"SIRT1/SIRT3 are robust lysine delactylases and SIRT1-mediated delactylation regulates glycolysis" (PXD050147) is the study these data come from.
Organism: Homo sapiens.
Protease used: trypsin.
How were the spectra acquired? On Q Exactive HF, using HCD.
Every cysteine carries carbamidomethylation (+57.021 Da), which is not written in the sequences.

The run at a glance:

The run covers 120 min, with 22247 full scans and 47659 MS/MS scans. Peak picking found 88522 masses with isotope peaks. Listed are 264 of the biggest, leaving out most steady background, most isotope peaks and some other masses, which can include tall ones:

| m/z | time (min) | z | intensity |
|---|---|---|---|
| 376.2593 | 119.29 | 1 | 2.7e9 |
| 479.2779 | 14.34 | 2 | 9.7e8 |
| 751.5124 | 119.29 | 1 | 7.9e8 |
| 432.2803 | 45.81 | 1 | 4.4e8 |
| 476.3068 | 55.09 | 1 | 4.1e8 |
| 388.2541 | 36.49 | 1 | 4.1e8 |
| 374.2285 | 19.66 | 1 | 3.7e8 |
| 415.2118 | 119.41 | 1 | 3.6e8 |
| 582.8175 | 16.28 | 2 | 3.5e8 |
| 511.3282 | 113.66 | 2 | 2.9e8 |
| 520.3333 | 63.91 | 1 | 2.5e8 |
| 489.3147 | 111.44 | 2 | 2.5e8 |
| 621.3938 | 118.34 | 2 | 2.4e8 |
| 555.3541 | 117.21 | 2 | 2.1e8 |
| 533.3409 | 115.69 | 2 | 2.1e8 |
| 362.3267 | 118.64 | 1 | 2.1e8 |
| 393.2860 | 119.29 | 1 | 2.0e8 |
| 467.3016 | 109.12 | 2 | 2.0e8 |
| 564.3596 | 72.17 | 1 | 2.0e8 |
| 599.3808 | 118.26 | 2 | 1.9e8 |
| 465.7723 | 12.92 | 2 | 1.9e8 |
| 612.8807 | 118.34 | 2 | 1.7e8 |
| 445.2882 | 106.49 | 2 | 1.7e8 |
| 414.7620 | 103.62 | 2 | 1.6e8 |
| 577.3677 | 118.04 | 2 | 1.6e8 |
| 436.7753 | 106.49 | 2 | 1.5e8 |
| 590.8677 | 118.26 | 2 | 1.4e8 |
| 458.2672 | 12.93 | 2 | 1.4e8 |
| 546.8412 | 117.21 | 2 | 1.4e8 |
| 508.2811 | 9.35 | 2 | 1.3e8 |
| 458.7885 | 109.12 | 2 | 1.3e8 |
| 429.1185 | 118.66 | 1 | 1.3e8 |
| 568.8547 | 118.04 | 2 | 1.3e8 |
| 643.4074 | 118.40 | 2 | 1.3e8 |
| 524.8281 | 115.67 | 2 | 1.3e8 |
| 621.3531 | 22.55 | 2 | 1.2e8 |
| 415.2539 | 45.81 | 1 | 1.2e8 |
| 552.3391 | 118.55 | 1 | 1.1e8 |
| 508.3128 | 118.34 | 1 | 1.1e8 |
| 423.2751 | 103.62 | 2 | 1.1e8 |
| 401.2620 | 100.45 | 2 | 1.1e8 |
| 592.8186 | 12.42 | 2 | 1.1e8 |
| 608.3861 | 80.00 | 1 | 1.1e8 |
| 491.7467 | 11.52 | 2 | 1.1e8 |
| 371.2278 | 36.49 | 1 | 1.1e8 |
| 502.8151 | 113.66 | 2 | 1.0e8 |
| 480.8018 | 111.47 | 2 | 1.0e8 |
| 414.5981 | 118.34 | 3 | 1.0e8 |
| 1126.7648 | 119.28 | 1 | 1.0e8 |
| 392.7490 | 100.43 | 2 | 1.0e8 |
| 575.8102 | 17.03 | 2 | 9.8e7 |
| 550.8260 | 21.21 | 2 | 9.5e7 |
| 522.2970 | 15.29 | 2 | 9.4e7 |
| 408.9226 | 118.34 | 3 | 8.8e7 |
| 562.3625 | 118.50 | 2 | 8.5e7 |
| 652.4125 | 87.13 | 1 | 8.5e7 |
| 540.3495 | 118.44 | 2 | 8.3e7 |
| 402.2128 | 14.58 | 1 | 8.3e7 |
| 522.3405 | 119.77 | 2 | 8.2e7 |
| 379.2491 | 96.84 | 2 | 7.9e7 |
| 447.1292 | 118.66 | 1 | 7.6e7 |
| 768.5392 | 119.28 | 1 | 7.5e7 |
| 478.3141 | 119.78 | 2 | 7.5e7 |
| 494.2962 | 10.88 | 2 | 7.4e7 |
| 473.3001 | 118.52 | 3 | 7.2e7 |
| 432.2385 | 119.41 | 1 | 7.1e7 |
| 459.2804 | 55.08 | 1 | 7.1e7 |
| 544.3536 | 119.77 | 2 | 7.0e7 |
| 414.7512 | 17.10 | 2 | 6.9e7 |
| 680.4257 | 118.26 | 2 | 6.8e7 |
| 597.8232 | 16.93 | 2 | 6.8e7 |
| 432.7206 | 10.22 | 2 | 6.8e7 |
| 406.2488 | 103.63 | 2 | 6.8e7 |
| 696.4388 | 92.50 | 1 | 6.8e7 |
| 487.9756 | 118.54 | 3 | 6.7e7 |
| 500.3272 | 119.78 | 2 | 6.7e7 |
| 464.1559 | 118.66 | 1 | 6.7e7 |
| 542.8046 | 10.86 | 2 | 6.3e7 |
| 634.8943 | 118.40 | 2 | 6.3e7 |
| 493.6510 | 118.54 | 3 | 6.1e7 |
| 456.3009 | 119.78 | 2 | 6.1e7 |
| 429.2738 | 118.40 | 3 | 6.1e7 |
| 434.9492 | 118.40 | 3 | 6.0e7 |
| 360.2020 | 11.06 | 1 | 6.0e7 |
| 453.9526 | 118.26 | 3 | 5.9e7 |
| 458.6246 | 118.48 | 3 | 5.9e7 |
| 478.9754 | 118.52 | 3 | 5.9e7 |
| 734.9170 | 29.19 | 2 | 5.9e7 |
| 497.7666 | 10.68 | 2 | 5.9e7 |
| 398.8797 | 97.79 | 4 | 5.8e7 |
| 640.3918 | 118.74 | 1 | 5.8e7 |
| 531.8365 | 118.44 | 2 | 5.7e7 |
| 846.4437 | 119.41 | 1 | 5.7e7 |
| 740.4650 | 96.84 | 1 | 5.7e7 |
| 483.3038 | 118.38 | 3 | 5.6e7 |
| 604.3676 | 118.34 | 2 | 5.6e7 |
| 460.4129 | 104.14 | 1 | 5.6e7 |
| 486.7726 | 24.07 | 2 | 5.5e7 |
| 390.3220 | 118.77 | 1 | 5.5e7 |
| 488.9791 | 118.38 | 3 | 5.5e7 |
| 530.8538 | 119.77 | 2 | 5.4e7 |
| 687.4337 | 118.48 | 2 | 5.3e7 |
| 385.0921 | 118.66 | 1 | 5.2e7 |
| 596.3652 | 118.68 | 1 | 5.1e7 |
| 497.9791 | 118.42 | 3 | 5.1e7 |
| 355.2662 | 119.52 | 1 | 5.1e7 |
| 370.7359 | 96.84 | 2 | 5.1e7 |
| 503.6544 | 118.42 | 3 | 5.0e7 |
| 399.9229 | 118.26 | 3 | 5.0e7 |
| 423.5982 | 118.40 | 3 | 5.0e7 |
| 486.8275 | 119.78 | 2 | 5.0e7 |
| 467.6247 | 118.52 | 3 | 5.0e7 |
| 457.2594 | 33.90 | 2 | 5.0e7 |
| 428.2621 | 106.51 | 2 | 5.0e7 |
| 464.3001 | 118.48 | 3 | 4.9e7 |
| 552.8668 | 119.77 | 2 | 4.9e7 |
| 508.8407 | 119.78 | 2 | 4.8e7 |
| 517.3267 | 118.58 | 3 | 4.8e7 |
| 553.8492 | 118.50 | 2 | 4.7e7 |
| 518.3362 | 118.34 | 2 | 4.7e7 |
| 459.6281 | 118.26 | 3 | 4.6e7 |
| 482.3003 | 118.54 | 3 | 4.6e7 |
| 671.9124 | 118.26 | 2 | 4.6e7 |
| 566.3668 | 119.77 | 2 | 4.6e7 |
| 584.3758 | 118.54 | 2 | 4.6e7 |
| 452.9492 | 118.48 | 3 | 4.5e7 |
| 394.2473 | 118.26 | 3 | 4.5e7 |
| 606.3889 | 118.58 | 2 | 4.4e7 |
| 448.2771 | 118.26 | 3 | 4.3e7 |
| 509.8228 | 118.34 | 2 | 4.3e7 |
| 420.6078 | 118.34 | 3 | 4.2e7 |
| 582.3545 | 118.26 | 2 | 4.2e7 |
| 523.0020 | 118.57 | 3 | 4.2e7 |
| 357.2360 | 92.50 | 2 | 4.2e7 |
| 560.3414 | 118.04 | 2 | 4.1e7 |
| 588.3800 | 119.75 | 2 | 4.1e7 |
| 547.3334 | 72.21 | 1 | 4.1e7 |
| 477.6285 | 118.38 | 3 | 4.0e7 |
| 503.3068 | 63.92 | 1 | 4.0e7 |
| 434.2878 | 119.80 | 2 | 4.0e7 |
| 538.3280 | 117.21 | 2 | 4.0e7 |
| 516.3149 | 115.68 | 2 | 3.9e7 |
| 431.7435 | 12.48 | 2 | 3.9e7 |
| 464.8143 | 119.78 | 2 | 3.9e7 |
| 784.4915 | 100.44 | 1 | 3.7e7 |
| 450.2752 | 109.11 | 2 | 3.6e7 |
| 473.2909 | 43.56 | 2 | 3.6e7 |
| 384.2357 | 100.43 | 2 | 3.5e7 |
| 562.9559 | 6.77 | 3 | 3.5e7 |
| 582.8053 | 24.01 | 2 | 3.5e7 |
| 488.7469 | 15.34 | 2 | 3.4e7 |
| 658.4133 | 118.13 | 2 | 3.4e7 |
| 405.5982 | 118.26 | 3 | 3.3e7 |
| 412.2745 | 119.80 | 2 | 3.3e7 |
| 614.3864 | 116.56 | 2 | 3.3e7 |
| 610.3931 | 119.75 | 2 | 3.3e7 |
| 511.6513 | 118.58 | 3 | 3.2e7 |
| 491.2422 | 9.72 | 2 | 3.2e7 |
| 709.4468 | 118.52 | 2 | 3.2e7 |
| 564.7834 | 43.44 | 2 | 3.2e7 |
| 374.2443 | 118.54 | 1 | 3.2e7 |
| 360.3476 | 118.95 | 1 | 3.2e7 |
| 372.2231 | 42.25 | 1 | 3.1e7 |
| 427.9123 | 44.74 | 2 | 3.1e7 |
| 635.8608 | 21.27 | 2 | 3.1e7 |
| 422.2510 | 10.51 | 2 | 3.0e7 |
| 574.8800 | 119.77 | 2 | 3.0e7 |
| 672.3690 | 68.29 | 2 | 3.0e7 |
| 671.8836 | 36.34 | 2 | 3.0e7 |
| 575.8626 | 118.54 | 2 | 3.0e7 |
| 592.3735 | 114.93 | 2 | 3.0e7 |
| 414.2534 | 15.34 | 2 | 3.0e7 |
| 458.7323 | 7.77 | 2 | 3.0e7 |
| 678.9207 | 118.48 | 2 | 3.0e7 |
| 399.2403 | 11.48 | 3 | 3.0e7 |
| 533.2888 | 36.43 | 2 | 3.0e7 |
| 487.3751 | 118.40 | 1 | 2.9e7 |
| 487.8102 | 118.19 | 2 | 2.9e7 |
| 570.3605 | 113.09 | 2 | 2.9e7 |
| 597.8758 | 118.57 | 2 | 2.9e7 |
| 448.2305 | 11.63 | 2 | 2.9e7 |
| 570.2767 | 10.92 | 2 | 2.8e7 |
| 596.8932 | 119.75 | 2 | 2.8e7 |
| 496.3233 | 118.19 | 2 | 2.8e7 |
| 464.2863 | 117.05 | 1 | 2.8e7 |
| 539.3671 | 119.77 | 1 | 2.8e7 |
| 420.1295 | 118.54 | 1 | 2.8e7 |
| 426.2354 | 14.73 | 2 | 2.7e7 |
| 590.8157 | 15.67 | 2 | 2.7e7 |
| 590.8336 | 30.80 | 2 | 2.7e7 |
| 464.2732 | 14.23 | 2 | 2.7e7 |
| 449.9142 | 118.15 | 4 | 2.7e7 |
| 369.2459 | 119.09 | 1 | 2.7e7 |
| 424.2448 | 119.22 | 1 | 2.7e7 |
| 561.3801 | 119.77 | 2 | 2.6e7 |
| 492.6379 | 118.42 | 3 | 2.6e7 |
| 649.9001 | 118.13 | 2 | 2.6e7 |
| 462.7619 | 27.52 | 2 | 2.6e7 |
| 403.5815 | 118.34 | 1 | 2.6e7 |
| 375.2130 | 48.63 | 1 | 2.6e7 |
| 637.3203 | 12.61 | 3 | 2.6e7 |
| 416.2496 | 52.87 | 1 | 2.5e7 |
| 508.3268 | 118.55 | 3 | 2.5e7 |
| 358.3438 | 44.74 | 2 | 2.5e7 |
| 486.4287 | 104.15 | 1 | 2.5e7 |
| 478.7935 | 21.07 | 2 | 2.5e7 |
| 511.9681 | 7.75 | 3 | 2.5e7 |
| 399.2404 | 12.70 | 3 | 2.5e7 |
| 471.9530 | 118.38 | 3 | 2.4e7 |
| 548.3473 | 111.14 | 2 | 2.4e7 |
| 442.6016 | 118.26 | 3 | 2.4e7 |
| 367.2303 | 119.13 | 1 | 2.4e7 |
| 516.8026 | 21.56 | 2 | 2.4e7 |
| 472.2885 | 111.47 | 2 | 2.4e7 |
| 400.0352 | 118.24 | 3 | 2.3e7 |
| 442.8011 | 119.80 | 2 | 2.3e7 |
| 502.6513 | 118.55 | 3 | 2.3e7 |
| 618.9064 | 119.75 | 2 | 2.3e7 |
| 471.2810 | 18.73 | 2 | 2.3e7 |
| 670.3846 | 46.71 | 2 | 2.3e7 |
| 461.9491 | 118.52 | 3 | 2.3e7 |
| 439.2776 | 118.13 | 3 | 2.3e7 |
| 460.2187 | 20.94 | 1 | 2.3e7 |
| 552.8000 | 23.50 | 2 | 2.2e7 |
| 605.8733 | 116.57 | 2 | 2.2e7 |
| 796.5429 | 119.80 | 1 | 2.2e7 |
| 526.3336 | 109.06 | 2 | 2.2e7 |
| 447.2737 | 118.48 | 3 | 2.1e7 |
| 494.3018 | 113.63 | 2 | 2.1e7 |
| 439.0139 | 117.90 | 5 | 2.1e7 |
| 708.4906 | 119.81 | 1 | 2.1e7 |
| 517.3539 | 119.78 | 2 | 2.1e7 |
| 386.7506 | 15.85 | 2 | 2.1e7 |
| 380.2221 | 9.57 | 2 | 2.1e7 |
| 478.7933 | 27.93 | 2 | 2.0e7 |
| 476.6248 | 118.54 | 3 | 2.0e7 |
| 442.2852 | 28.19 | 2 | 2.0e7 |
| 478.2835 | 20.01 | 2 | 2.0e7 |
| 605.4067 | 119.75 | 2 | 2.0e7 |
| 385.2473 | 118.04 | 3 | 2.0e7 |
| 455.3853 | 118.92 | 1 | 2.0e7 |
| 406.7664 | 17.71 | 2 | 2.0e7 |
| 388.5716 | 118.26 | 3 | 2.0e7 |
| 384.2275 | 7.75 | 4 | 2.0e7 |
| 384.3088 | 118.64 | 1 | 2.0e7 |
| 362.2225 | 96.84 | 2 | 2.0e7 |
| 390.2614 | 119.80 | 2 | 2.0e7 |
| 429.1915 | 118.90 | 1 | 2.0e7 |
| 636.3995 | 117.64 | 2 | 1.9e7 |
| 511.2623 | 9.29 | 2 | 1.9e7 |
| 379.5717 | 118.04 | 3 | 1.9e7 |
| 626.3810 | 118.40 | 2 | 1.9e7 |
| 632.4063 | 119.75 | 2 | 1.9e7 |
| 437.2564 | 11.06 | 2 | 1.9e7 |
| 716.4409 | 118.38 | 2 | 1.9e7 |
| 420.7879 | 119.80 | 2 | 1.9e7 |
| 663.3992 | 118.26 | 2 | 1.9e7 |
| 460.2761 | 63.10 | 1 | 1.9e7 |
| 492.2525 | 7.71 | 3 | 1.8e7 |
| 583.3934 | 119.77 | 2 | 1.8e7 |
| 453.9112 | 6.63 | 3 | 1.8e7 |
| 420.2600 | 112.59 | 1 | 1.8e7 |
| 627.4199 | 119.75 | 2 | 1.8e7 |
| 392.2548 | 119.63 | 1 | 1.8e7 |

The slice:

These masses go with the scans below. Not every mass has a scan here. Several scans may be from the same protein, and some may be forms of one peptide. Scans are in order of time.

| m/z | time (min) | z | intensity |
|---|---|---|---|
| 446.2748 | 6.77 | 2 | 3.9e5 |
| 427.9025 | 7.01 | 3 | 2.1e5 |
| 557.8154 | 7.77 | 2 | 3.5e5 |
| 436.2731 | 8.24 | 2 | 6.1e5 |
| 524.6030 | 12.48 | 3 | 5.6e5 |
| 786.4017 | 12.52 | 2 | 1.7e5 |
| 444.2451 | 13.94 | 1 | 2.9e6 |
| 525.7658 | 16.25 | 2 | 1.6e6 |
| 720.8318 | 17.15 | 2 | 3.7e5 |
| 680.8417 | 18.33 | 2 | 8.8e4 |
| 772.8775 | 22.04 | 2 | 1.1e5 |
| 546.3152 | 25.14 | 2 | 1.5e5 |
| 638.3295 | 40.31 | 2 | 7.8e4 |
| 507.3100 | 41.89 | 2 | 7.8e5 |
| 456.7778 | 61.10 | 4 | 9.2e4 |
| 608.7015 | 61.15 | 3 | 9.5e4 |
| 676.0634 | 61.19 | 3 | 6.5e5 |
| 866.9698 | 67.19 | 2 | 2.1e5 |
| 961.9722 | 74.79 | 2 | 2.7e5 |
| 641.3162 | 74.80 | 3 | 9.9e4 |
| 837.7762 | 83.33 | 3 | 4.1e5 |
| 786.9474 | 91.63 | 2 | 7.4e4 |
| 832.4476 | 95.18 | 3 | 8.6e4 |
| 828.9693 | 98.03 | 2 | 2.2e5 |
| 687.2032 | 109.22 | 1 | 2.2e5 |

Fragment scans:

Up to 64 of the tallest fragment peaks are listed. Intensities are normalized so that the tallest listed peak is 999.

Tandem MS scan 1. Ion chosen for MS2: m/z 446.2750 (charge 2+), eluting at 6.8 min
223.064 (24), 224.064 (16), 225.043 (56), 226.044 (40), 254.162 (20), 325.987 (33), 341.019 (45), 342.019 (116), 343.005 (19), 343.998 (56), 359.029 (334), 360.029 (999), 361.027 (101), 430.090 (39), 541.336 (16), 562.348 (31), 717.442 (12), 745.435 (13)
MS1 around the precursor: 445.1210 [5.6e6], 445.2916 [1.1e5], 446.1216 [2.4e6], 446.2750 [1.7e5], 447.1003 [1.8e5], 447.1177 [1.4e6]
Explained peaks:
b2	254.162
y4	541.336
a6	717.442
b6	745.435
Peptide: RPPPPK(+72.02)K 0.40; or none of these 0.60

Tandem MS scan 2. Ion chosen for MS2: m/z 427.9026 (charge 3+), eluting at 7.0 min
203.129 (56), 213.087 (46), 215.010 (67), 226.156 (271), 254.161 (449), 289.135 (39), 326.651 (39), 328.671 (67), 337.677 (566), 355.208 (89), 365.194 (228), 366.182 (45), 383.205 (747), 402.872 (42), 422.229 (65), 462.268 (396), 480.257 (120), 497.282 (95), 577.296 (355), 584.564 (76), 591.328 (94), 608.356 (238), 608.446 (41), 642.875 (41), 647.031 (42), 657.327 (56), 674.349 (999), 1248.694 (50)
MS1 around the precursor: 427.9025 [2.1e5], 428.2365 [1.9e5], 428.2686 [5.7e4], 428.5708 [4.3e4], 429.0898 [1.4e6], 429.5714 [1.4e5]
Explained peaks:
internal-PD	213.087
internal-PK	226.156
b2	254.161
y5-H2O²⁺	328.671
y5²⁺	337.677
a3	355.208
b3-H2O	365.194
b3-NH3	366.182
b3	383.205
precursor-NH3³⁺	422.229
y3	462.268
b4	480.257
y4	577.296
b5-NH3	591.328
b5	608.356
y5-NH3	657.327
y5	674.349
Peptide: RPEPKPDK(+72.02)SR 0.90

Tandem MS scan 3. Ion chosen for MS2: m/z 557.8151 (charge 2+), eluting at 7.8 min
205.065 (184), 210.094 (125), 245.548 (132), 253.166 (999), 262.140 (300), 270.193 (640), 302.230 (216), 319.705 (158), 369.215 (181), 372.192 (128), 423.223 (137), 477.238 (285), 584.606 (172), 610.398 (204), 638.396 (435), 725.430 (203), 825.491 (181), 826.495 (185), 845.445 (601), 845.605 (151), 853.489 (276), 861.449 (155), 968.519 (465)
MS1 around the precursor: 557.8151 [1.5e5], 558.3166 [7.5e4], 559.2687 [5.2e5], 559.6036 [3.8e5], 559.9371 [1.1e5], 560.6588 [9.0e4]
Explained peaks:
b2-NH3	253.166
y2	262.140
b2	270.193
b5²⁺	319.705
internal-PAK(+72.02)	369.215
y3-H2O	372.192
y7²⁺	423.223
y4	477.238
b5	638.396
b6	725.430
a7	825.491
a7 M+1	826.495
y7	845.445
b7	853.489
b8	968.519
Peptide: LRPAK(+72.02)SQDK 0.90

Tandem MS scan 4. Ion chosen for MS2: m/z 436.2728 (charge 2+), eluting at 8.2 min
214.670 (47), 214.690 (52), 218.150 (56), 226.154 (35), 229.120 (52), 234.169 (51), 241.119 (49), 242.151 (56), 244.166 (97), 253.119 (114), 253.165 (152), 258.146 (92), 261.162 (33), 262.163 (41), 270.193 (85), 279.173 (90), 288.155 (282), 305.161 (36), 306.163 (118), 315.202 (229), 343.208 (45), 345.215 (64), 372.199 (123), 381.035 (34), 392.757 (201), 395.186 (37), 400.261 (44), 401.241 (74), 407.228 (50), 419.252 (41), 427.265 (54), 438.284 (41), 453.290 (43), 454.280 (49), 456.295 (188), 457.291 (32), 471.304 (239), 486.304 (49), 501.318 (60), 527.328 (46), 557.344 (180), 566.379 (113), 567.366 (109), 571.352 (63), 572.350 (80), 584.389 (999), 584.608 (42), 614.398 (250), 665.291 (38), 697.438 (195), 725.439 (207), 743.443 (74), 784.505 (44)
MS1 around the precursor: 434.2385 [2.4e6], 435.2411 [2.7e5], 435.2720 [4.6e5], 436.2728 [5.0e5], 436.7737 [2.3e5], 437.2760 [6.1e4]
Explained peaks:
y2	218.150
internal-LR	270.193
b4²⁺	279.173
b2	288.155
y3	315.202
y6²⁺	392.757
b3	401.241
precursor-H2O²⁺	427.265
internal-LRPA	438.284
y4-H2O	453.290
y4-NH3	454.280
y4	471.304
b4	557.344
y5-NH3	567.366
y5	584.389
a6	697.438
b6	725.439
y6	784.505
Peptide: SK(+72.02)LRPAK 0.90

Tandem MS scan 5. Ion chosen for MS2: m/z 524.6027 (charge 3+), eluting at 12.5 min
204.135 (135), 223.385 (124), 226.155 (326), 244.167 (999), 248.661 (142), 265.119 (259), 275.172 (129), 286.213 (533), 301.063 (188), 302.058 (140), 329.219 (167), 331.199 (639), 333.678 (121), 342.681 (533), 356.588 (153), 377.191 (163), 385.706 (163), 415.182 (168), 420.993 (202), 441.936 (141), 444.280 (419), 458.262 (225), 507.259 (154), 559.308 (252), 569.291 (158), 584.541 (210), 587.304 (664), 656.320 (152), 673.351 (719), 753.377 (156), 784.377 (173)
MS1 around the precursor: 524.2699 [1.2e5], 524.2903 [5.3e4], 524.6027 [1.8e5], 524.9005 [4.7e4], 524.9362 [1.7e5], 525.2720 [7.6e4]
Explained peaks:
y2-H2O	226.155
y2	244.167
b2	329.219
y3	331.199
b5-H2O²⁺	333.678
b5²⁺	342.681
b6-H2O²⁺	377.191
y4	444.280
b3	458.262
y5	559.308
b4-H2O	569.291
b4	587.304
y6-NH3	656.320
y6	673.351
b6-H2O	753.377
y7-NH3	784.377
Peptide: K(+72.02)KEEPSQNDISPK 0.45; or KK(+72.02)EEPSQNDISPK 0.45

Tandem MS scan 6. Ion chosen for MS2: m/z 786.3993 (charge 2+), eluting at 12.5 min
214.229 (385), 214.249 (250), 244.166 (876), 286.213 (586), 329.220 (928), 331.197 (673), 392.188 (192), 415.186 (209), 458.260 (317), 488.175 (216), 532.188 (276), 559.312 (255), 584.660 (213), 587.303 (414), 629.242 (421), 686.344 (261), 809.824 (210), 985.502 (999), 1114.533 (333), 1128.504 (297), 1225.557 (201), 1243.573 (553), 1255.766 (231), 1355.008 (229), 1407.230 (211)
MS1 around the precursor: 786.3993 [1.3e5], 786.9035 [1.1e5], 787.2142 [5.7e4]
Explained peaks:
y2	244.166
b2	329.220
y3	331.197
b3	458.260
y5	559.312
b4	587.303
y12²⁺	686.344
y9	985.502
y10	1114.533
b9	1128.504
y11-H2O	1225.557
y11	1243.573
Peptide: K(+72.02)KEEPSQNDISPK 0.70; or KK(+72.02)EEPSQNDISPK 0.20

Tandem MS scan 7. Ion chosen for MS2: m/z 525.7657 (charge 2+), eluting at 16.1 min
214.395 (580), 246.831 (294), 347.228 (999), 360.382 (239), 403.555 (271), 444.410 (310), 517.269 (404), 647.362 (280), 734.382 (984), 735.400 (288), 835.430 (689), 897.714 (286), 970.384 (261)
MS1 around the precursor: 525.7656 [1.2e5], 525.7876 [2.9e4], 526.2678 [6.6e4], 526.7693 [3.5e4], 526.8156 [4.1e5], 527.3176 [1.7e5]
Explained peaks:
y2	347.228
y4	647.362
y5	734.382
y6	835.430
Peptide: GSATSNWK(+72.02)K 0.60; or GSATSNWKK(+72.02) 0.10; or none of these 0.30

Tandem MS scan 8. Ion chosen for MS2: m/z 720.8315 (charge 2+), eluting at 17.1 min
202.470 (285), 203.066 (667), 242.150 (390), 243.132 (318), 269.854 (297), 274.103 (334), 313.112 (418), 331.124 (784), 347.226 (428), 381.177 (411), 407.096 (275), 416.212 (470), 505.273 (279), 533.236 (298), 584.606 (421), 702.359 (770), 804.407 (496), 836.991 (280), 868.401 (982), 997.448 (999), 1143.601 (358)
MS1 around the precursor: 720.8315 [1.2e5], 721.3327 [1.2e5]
Explained peaks:
b2	203.066
internal-AGL	242.150
internal-LE	243.132
b3	274.103
b4-H2O	313.112
b4	331.124
y2	347.226
y7-CH4SO	804.407
y7	868.401
y8	997.448
Peptide: SDAGLESDTAM(+15.99)K(+72.02)K 0.70; or none of these 0.30

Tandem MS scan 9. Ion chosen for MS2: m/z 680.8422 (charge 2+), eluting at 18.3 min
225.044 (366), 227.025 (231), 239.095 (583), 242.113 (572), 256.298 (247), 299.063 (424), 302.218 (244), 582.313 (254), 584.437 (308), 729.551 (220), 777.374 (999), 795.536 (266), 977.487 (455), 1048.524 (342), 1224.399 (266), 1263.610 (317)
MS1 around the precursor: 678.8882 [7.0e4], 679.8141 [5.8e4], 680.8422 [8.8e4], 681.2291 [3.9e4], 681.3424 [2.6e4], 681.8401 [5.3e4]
Explained peaks:
b3	242.113
y7	777.374
y8	977.487
y9	1048.524
y12	1263.610
Peptide: PGSAAK(+72.02)GSELSER 0.40; or none of these 0.60

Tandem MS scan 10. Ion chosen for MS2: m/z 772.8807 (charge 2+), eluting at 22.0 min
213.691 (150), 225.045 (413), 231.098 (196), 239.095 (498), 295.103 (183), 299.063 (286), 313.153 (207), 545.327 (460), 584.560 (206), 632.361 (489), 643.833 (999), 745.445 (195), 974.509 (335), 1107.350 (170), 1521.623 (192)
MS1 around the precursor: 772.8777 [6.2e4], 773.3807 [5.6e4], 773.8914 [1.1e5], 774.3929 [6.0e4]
Explained peaks:
a2	231.098
internal-PSQ	313.153
y4	545.327
y5	632.361
y11²⁺	643.833
y6	745.445
y8	974.509
Peptide: EEPSQNDISPK(+72.02)TK 0.35; or none of these 0.65

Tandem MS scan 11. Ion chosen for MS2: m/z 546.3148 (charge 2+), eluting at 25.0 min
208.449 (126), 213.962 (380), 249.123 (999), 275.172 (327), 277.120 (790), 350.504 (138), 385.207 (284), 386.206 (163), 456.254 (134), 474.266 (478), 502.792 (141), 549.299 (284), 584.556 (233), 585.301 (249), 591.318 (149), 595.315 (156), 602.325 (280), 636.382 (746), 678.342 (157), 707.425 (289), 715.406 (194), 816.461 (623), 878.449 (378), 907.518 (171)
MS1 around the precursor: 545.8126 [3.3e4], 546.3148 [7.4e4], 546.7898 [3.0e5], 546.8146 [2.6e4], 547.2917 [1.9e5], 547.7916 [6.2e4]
Explained peaks:
b3	385.207
b4	456.254
y9²⁺	502.792
y6	636.382
y7	707.425
y8	907.518
Peptide: SPK(+72.02)APPPVAR 0.40; or none of these 0.60

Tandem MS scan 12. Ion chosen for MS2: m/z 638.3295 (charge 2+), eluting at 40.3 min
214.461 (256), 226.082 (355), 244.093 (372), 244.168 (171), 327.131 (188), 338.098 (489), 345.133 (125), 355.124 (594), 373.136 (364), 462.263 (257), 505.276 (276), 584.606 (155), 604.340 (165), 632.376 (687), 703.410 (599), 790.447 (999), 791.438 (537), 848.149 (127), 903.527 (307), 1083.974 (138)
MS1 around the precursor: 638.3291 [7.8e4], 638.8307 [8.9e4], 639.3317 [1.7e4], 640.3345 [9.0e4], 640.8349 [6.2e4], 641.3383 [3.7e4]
Explained peaks:
b2-H2O	226.082
b2	244.093
b3-H2O	355.124
b3	373.136
y3	462.263
y5	632.376
y6	703.410
y7	790.447
y8	903.527
Peptide: ENELSAGLSK(+72.02)R 0.90

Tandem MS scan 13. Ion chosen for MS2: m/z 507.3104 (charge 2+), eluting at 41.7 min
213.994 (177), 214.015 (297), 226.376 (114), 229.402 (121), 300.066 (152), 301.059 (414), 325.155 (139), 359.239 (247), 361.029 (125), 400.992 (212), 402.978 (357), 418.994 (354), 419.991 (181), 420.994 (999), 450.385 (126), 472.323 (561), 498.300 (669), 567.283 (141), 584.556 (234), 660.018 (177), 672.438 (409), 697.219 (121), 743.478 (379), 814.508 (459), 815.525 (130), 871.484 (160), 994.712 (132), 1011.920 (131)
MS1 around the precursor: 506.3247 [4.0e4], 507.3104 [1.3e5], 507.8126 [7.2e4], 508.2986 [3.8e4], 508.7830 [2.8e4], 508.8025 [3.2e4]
Explained peaks:
y3	359.239
y4	472.323
precursor-H2O²⁺	498.300
y5	672.438
y6	743.478
y7	814.508
Peptide: QAAAK(+72.02)LALR 0.90

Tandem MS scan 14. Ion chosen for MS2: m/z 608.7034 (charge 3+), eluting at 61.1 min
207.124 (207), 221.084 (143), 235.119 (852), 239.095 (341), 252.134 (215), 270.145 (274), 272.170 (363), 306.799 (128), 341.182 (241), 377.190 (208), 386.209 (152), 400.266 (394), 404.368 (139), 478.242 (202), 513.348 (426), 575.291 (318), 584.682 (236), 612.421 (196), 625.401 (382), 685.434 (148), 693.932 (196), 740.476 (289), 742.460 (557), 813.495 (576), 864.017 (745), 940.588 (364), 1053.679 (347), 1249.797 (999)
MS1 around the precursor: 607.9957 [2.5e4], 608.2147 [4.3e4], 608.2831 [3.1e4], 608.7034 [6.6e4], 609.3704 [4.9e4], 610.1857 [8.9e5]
Explained peaks:
internal-PH-CO	207.124
internal-PH	235.119
b3-H2O	252.134
b3	270.145
y2	272.170
b4	341.182
internal-AAPH	377.190
b8²⁺	386.209
y3	400.266
y4	513.348
b6	575.291
y5	612.421
y10²⁺	625.401
y11²⁺	693.932
y6	740.476
y12²⁺	742.460
y14²⁺	813.495
y15²⁺	864.017
y7	940.588
y8	1053.679
y10	1249.797
Peptide: PTAAPHPVLK(+72.02)QVIKPR 0.90

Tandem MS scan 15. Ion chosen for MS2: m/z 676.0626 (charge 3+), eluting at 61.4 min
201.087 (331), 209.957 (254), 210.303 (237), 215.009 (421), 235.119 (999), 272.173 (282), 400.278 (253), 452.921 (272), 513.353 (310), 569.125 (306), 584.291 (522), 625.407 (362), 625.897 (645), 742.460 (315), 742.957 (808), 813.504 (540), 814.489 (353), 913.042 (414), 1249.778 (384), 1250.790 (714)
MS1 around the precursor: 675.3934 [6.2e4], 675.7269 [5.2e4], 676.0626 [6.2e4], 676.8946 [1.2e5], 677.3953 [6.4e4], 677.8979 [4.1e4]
Explained peaks:
b2	201.087
y2	272.173
y4	513.353
y10²⁺	625.407
y12²⁺	742.460
y12²⁺ M+1	742.957
y14²⁺	813.504
Peptide: AEPTAAPHPVLK(+72.02)QVIKPR picked at isotope +2 0.35; or AEPTAAPHPVLK(+72.02)Q(+0.98)VIKPR picked at isotope +1 0.05; or none of these 0.60

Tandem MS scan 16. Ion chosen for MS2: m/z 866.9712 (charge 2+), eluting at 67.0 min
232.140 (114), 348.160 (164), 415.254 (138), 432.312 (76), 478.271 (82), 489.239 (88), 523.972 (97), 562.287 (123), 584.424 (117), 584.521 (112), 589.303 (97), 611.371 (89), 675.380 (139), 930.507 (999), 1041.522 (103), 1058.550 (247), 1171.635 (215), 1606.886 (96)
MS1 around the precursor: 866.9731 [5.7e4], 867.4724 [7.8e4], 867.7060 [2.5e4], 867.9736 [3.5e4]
Explained peaks:
y2	232.140
internal-K(+72.02)M(+15.99)	348.160
b3	415.254
b4	562.287
internal-K(+72.02)M(+15.99)IQ	589.303
b5-CH4SO	611.371
b5	675.380
y10	930.507
b9-NH3	1041.522
b9	1058.550
y12	1171.635
Peptide: TLK(+72.02)M(+15.99)IQPSASGSLVGR 0.40; or none of these 0.60

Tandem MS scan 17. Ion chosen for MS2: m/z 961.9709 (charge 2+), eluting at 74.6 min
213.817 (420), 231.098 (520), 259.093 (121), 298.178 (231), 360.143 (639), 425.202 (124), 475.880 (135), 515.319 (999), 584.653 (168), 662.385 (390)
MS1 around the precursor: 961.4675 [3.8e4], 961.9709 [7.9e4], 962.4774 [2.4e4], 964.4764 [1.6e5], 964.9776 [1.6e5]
Explained peaks:
b2	231.098
internal-EE	259.093
internal-PK(+72.02)	298.178
b3	360.143
y4	515.319
y5	662.385
Peptide: TEEIAEEEETVFPK(+72.02)AK picked at isotope +1 0.35; or none of these 0.65

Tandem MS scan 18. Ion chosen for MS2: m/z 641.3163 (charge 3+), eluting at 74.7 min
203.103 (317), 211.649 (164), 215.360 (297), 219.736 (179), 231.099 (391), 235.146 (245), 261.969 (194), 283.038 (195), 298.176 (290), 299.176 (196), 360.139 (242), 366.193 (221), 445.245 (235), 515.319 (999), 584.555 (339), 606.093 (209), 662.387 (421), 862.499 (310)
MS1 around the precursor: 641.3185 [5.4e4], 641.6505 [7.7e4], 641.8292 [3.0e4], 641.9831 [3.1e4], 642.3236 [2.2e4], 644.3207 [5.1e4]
Explained peaks:
a2	203.103
b2	231.099
internal-PK(+72.02)	298.176
b3	360.139
internal-FPK(+72.02)	445.245
y4	515.319
y5	662.387
y7	862.499
Peptide: TEEIAEEEETVFPK(+72.02)AK 0.35; or none of these 0.65

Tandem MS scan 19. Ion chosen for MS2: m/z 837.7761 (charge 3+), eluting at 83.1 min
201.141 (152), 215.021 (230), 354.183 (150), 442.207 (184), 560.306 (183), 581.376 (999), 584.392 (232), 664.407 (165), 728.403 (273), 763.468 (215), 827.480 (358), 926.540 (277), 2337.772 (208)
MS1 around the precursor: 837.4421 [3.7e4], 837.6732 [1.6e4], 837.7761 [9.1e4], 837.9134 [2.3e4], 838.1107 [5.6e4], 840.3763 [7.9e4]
Explained peaks:
b5	442.207
y5	581.376
y6	728.403
y7	827.480
y8	926.540
Peptide: GGQQASSK(+72.02)LGPQASSQVVM(+15.99)PPLVR picked at isotope +1 0.40; or none of these 0.60

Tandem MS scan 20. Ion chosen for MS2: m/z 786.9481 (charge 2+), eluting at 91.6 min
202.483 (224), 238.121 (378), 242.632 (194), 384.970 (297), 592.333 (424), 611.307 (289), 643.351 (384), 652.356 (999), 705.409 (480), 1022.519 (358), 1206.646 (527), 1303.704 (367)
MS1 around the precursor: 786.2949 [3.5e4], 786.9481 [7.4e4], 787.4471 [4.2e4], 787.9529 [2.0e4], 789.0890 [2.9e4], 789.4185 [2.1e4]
Explained peaks:
y5	592.333
y12-H2O²⁺	643.351
y12²⁺	652.356
y6	705.409
y11	1206.646
y12	1303.704
Peptide: IGVPSATEIIK(+72.02)ASSK 0.35; or none of these 0.65

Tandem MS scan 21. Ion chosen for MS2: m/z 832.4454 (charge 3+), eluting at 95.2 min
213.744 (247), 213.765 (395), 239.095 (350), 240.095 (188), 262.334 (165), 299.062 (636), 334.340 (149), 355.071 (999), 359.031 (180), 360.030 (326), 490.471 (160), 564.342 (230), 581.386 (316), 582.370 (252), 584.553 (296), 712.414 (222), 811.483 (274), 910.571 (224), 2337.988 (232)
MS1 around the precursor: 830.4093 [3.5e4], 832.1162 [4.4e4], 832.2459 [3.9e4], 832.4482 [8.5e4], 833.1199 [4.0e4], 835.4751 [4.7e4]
Explained peaks:
y5-NH3	564.342
y5	581.386
y6	712.414
y7	811.483
y8	910.571
Peptide: GGQQASSK(+72.02)LGPQASSQVVMPPLVR picked at isotope +1 0.40; or none of these 0.60

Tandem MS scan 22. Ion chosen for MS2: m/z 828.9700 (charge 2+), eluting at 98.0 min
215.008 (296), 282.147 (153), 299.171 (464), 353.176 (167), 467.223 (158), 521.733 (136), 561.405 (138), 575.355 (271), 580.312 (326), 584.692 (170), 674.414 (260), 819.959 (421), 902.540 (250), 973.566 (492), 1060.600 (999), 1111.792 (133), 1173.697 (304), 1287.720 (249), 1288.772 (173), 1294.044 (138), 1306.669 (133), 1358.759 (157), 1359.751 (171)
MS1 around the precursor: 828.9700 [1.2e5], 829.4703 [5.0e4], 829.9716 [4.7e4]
Explained peaks:
b3-NH3	282.147
b3	299.171
b4-NH3	353.176
b5-NH3	467.223
y4	575.355
b6-NH3	580.312
y5	674.414
precursor-H2O²⁺	819.959
y7	902.540
y8	973.566
y9	1060.600
y10	1173.697
y11	1287.720
y12	1358.759
y12 M+1	1359.751
Peptide: QGIANLSAEVVSLK(+72.02)R 0.90

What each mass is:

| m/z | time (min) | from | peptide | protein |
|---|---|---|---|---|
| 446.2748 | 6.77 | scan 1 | RPPPPK(+72.02)K (only a guess) | SH3PXD2B, if the peptide is right |
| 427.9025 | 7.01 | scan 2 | RPEPKPDK(+72.02)SR | SH3PXD2B |
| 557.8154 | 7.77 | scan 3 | LRPAK(+72.02)SQDK | SH3PXD2B |
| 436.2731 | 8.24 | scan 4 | SK(+72.02)LRPAK | SH3PXD2B |
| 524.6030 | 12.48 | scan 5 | K(+72.02)KEEPSQNDISPK (site uncertain) | DDX21 |
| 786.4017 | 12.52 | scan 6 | K(+72.02)KEEPSQNDISPK (site uncertain) | DDX21 |
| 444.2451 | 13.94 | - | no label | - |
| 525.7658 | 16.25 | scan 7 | GSATSNWK(+72.02)K (uncertain) | GATAD2A, if the peptide is right |
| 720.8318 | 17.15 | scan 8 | SDAGLESDTAM(+15.99)K(+72.02)K (uncertain) | DDX21, if the peptide is right |
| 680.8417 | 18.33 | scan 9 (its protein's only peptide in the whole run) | PGSAAK(+72.02)GSELSER (only a guess) | EIF2B2, if the peptide is right (rests on one peptide) |
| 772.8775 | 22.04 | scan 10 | EEPSQNDISPK(+72.02)TK (only a guess) | DDX21, if the peptide is right |
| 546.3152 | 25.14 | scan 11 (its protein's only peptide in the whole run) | SPK(+72.02)APPPVAR (only a guess) | NHSL3, if the peptide is right (rests on one peptide) |
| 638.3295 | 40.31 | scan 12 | ENELSAGLSK(+72.02)R | GMNN |
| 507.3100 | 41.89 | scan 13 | QAAAK(+72.02)LALR | GATAD2A (or a close relative) |
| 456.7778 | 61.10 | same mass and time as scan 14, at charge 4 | PTAAPHPVLK(+72.02)QVIKPR | GATAD2A |
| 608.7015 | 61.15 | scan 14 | PTAAPHPVLK(+72.02)QVIKPR | GATAD2A |
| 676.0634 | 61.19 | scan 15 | AEPTAAPHPVLK(+72.02)QVIKPR picked at isotope +2 (only a guess) | GATAD2A, if the peptide is right |
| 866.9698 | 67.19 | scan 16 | TLK(+72.02)M(+15.99)IQPSASGSLVGR (only a guess) | GMNN, if the peptide is right |
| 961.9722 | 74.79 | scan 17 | TEEIAEEEETVFPK(+72.02)AK picked at isotope +1 (only a guess) | DDX21, if the peptide is right |
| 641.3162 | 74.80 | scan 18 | TEEIAEEEETVFPK(+72.02)AK (only a guess) | DDX21, if the peptide is right |
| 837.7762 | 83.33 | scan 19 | GGQQASSK(+72.02)LGPQASSQVVM(+15.99)PPLVR picked at isotope +1 (only a guess) | GATAD2A, if the peptide is right |
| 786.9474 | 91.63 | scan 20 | IGVPSATEIIK(+72.02)ASSK (only a guess) | DDX21, if the peptide is right |
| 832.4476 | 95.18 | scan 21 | GGQQASSK(+72.02)LGPQASSQVVMPPLVR picked at isotope +1 (only a guess) | GATAD2A, if the peptide is right |
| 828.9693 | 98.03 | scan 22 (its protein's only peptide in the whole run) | QGIANLSAEVVSLK(+72.02)R | NFIL3 (rests on one peptide) |
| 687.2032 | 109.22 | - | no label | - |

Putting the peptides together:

- Scans 2, 3 and 4: 3 peptides of SH3 and PX domain-containing protein 2B (SH3PXD2B, A1X283). These scans cover residues 577-586 and 668-678 of its 911 residues. Scan 1 may belong here too.
- Scans 13 and 14: 2 peptides of Transcriptional repressor p66-alpha (GATAD2A, Q86YP4). These scans cover residues 345-353 and 490-505 of its 633 residues. 1 of the peptides could also come from a close relative. Scans 7, 15, 19 and 21 may belong here too.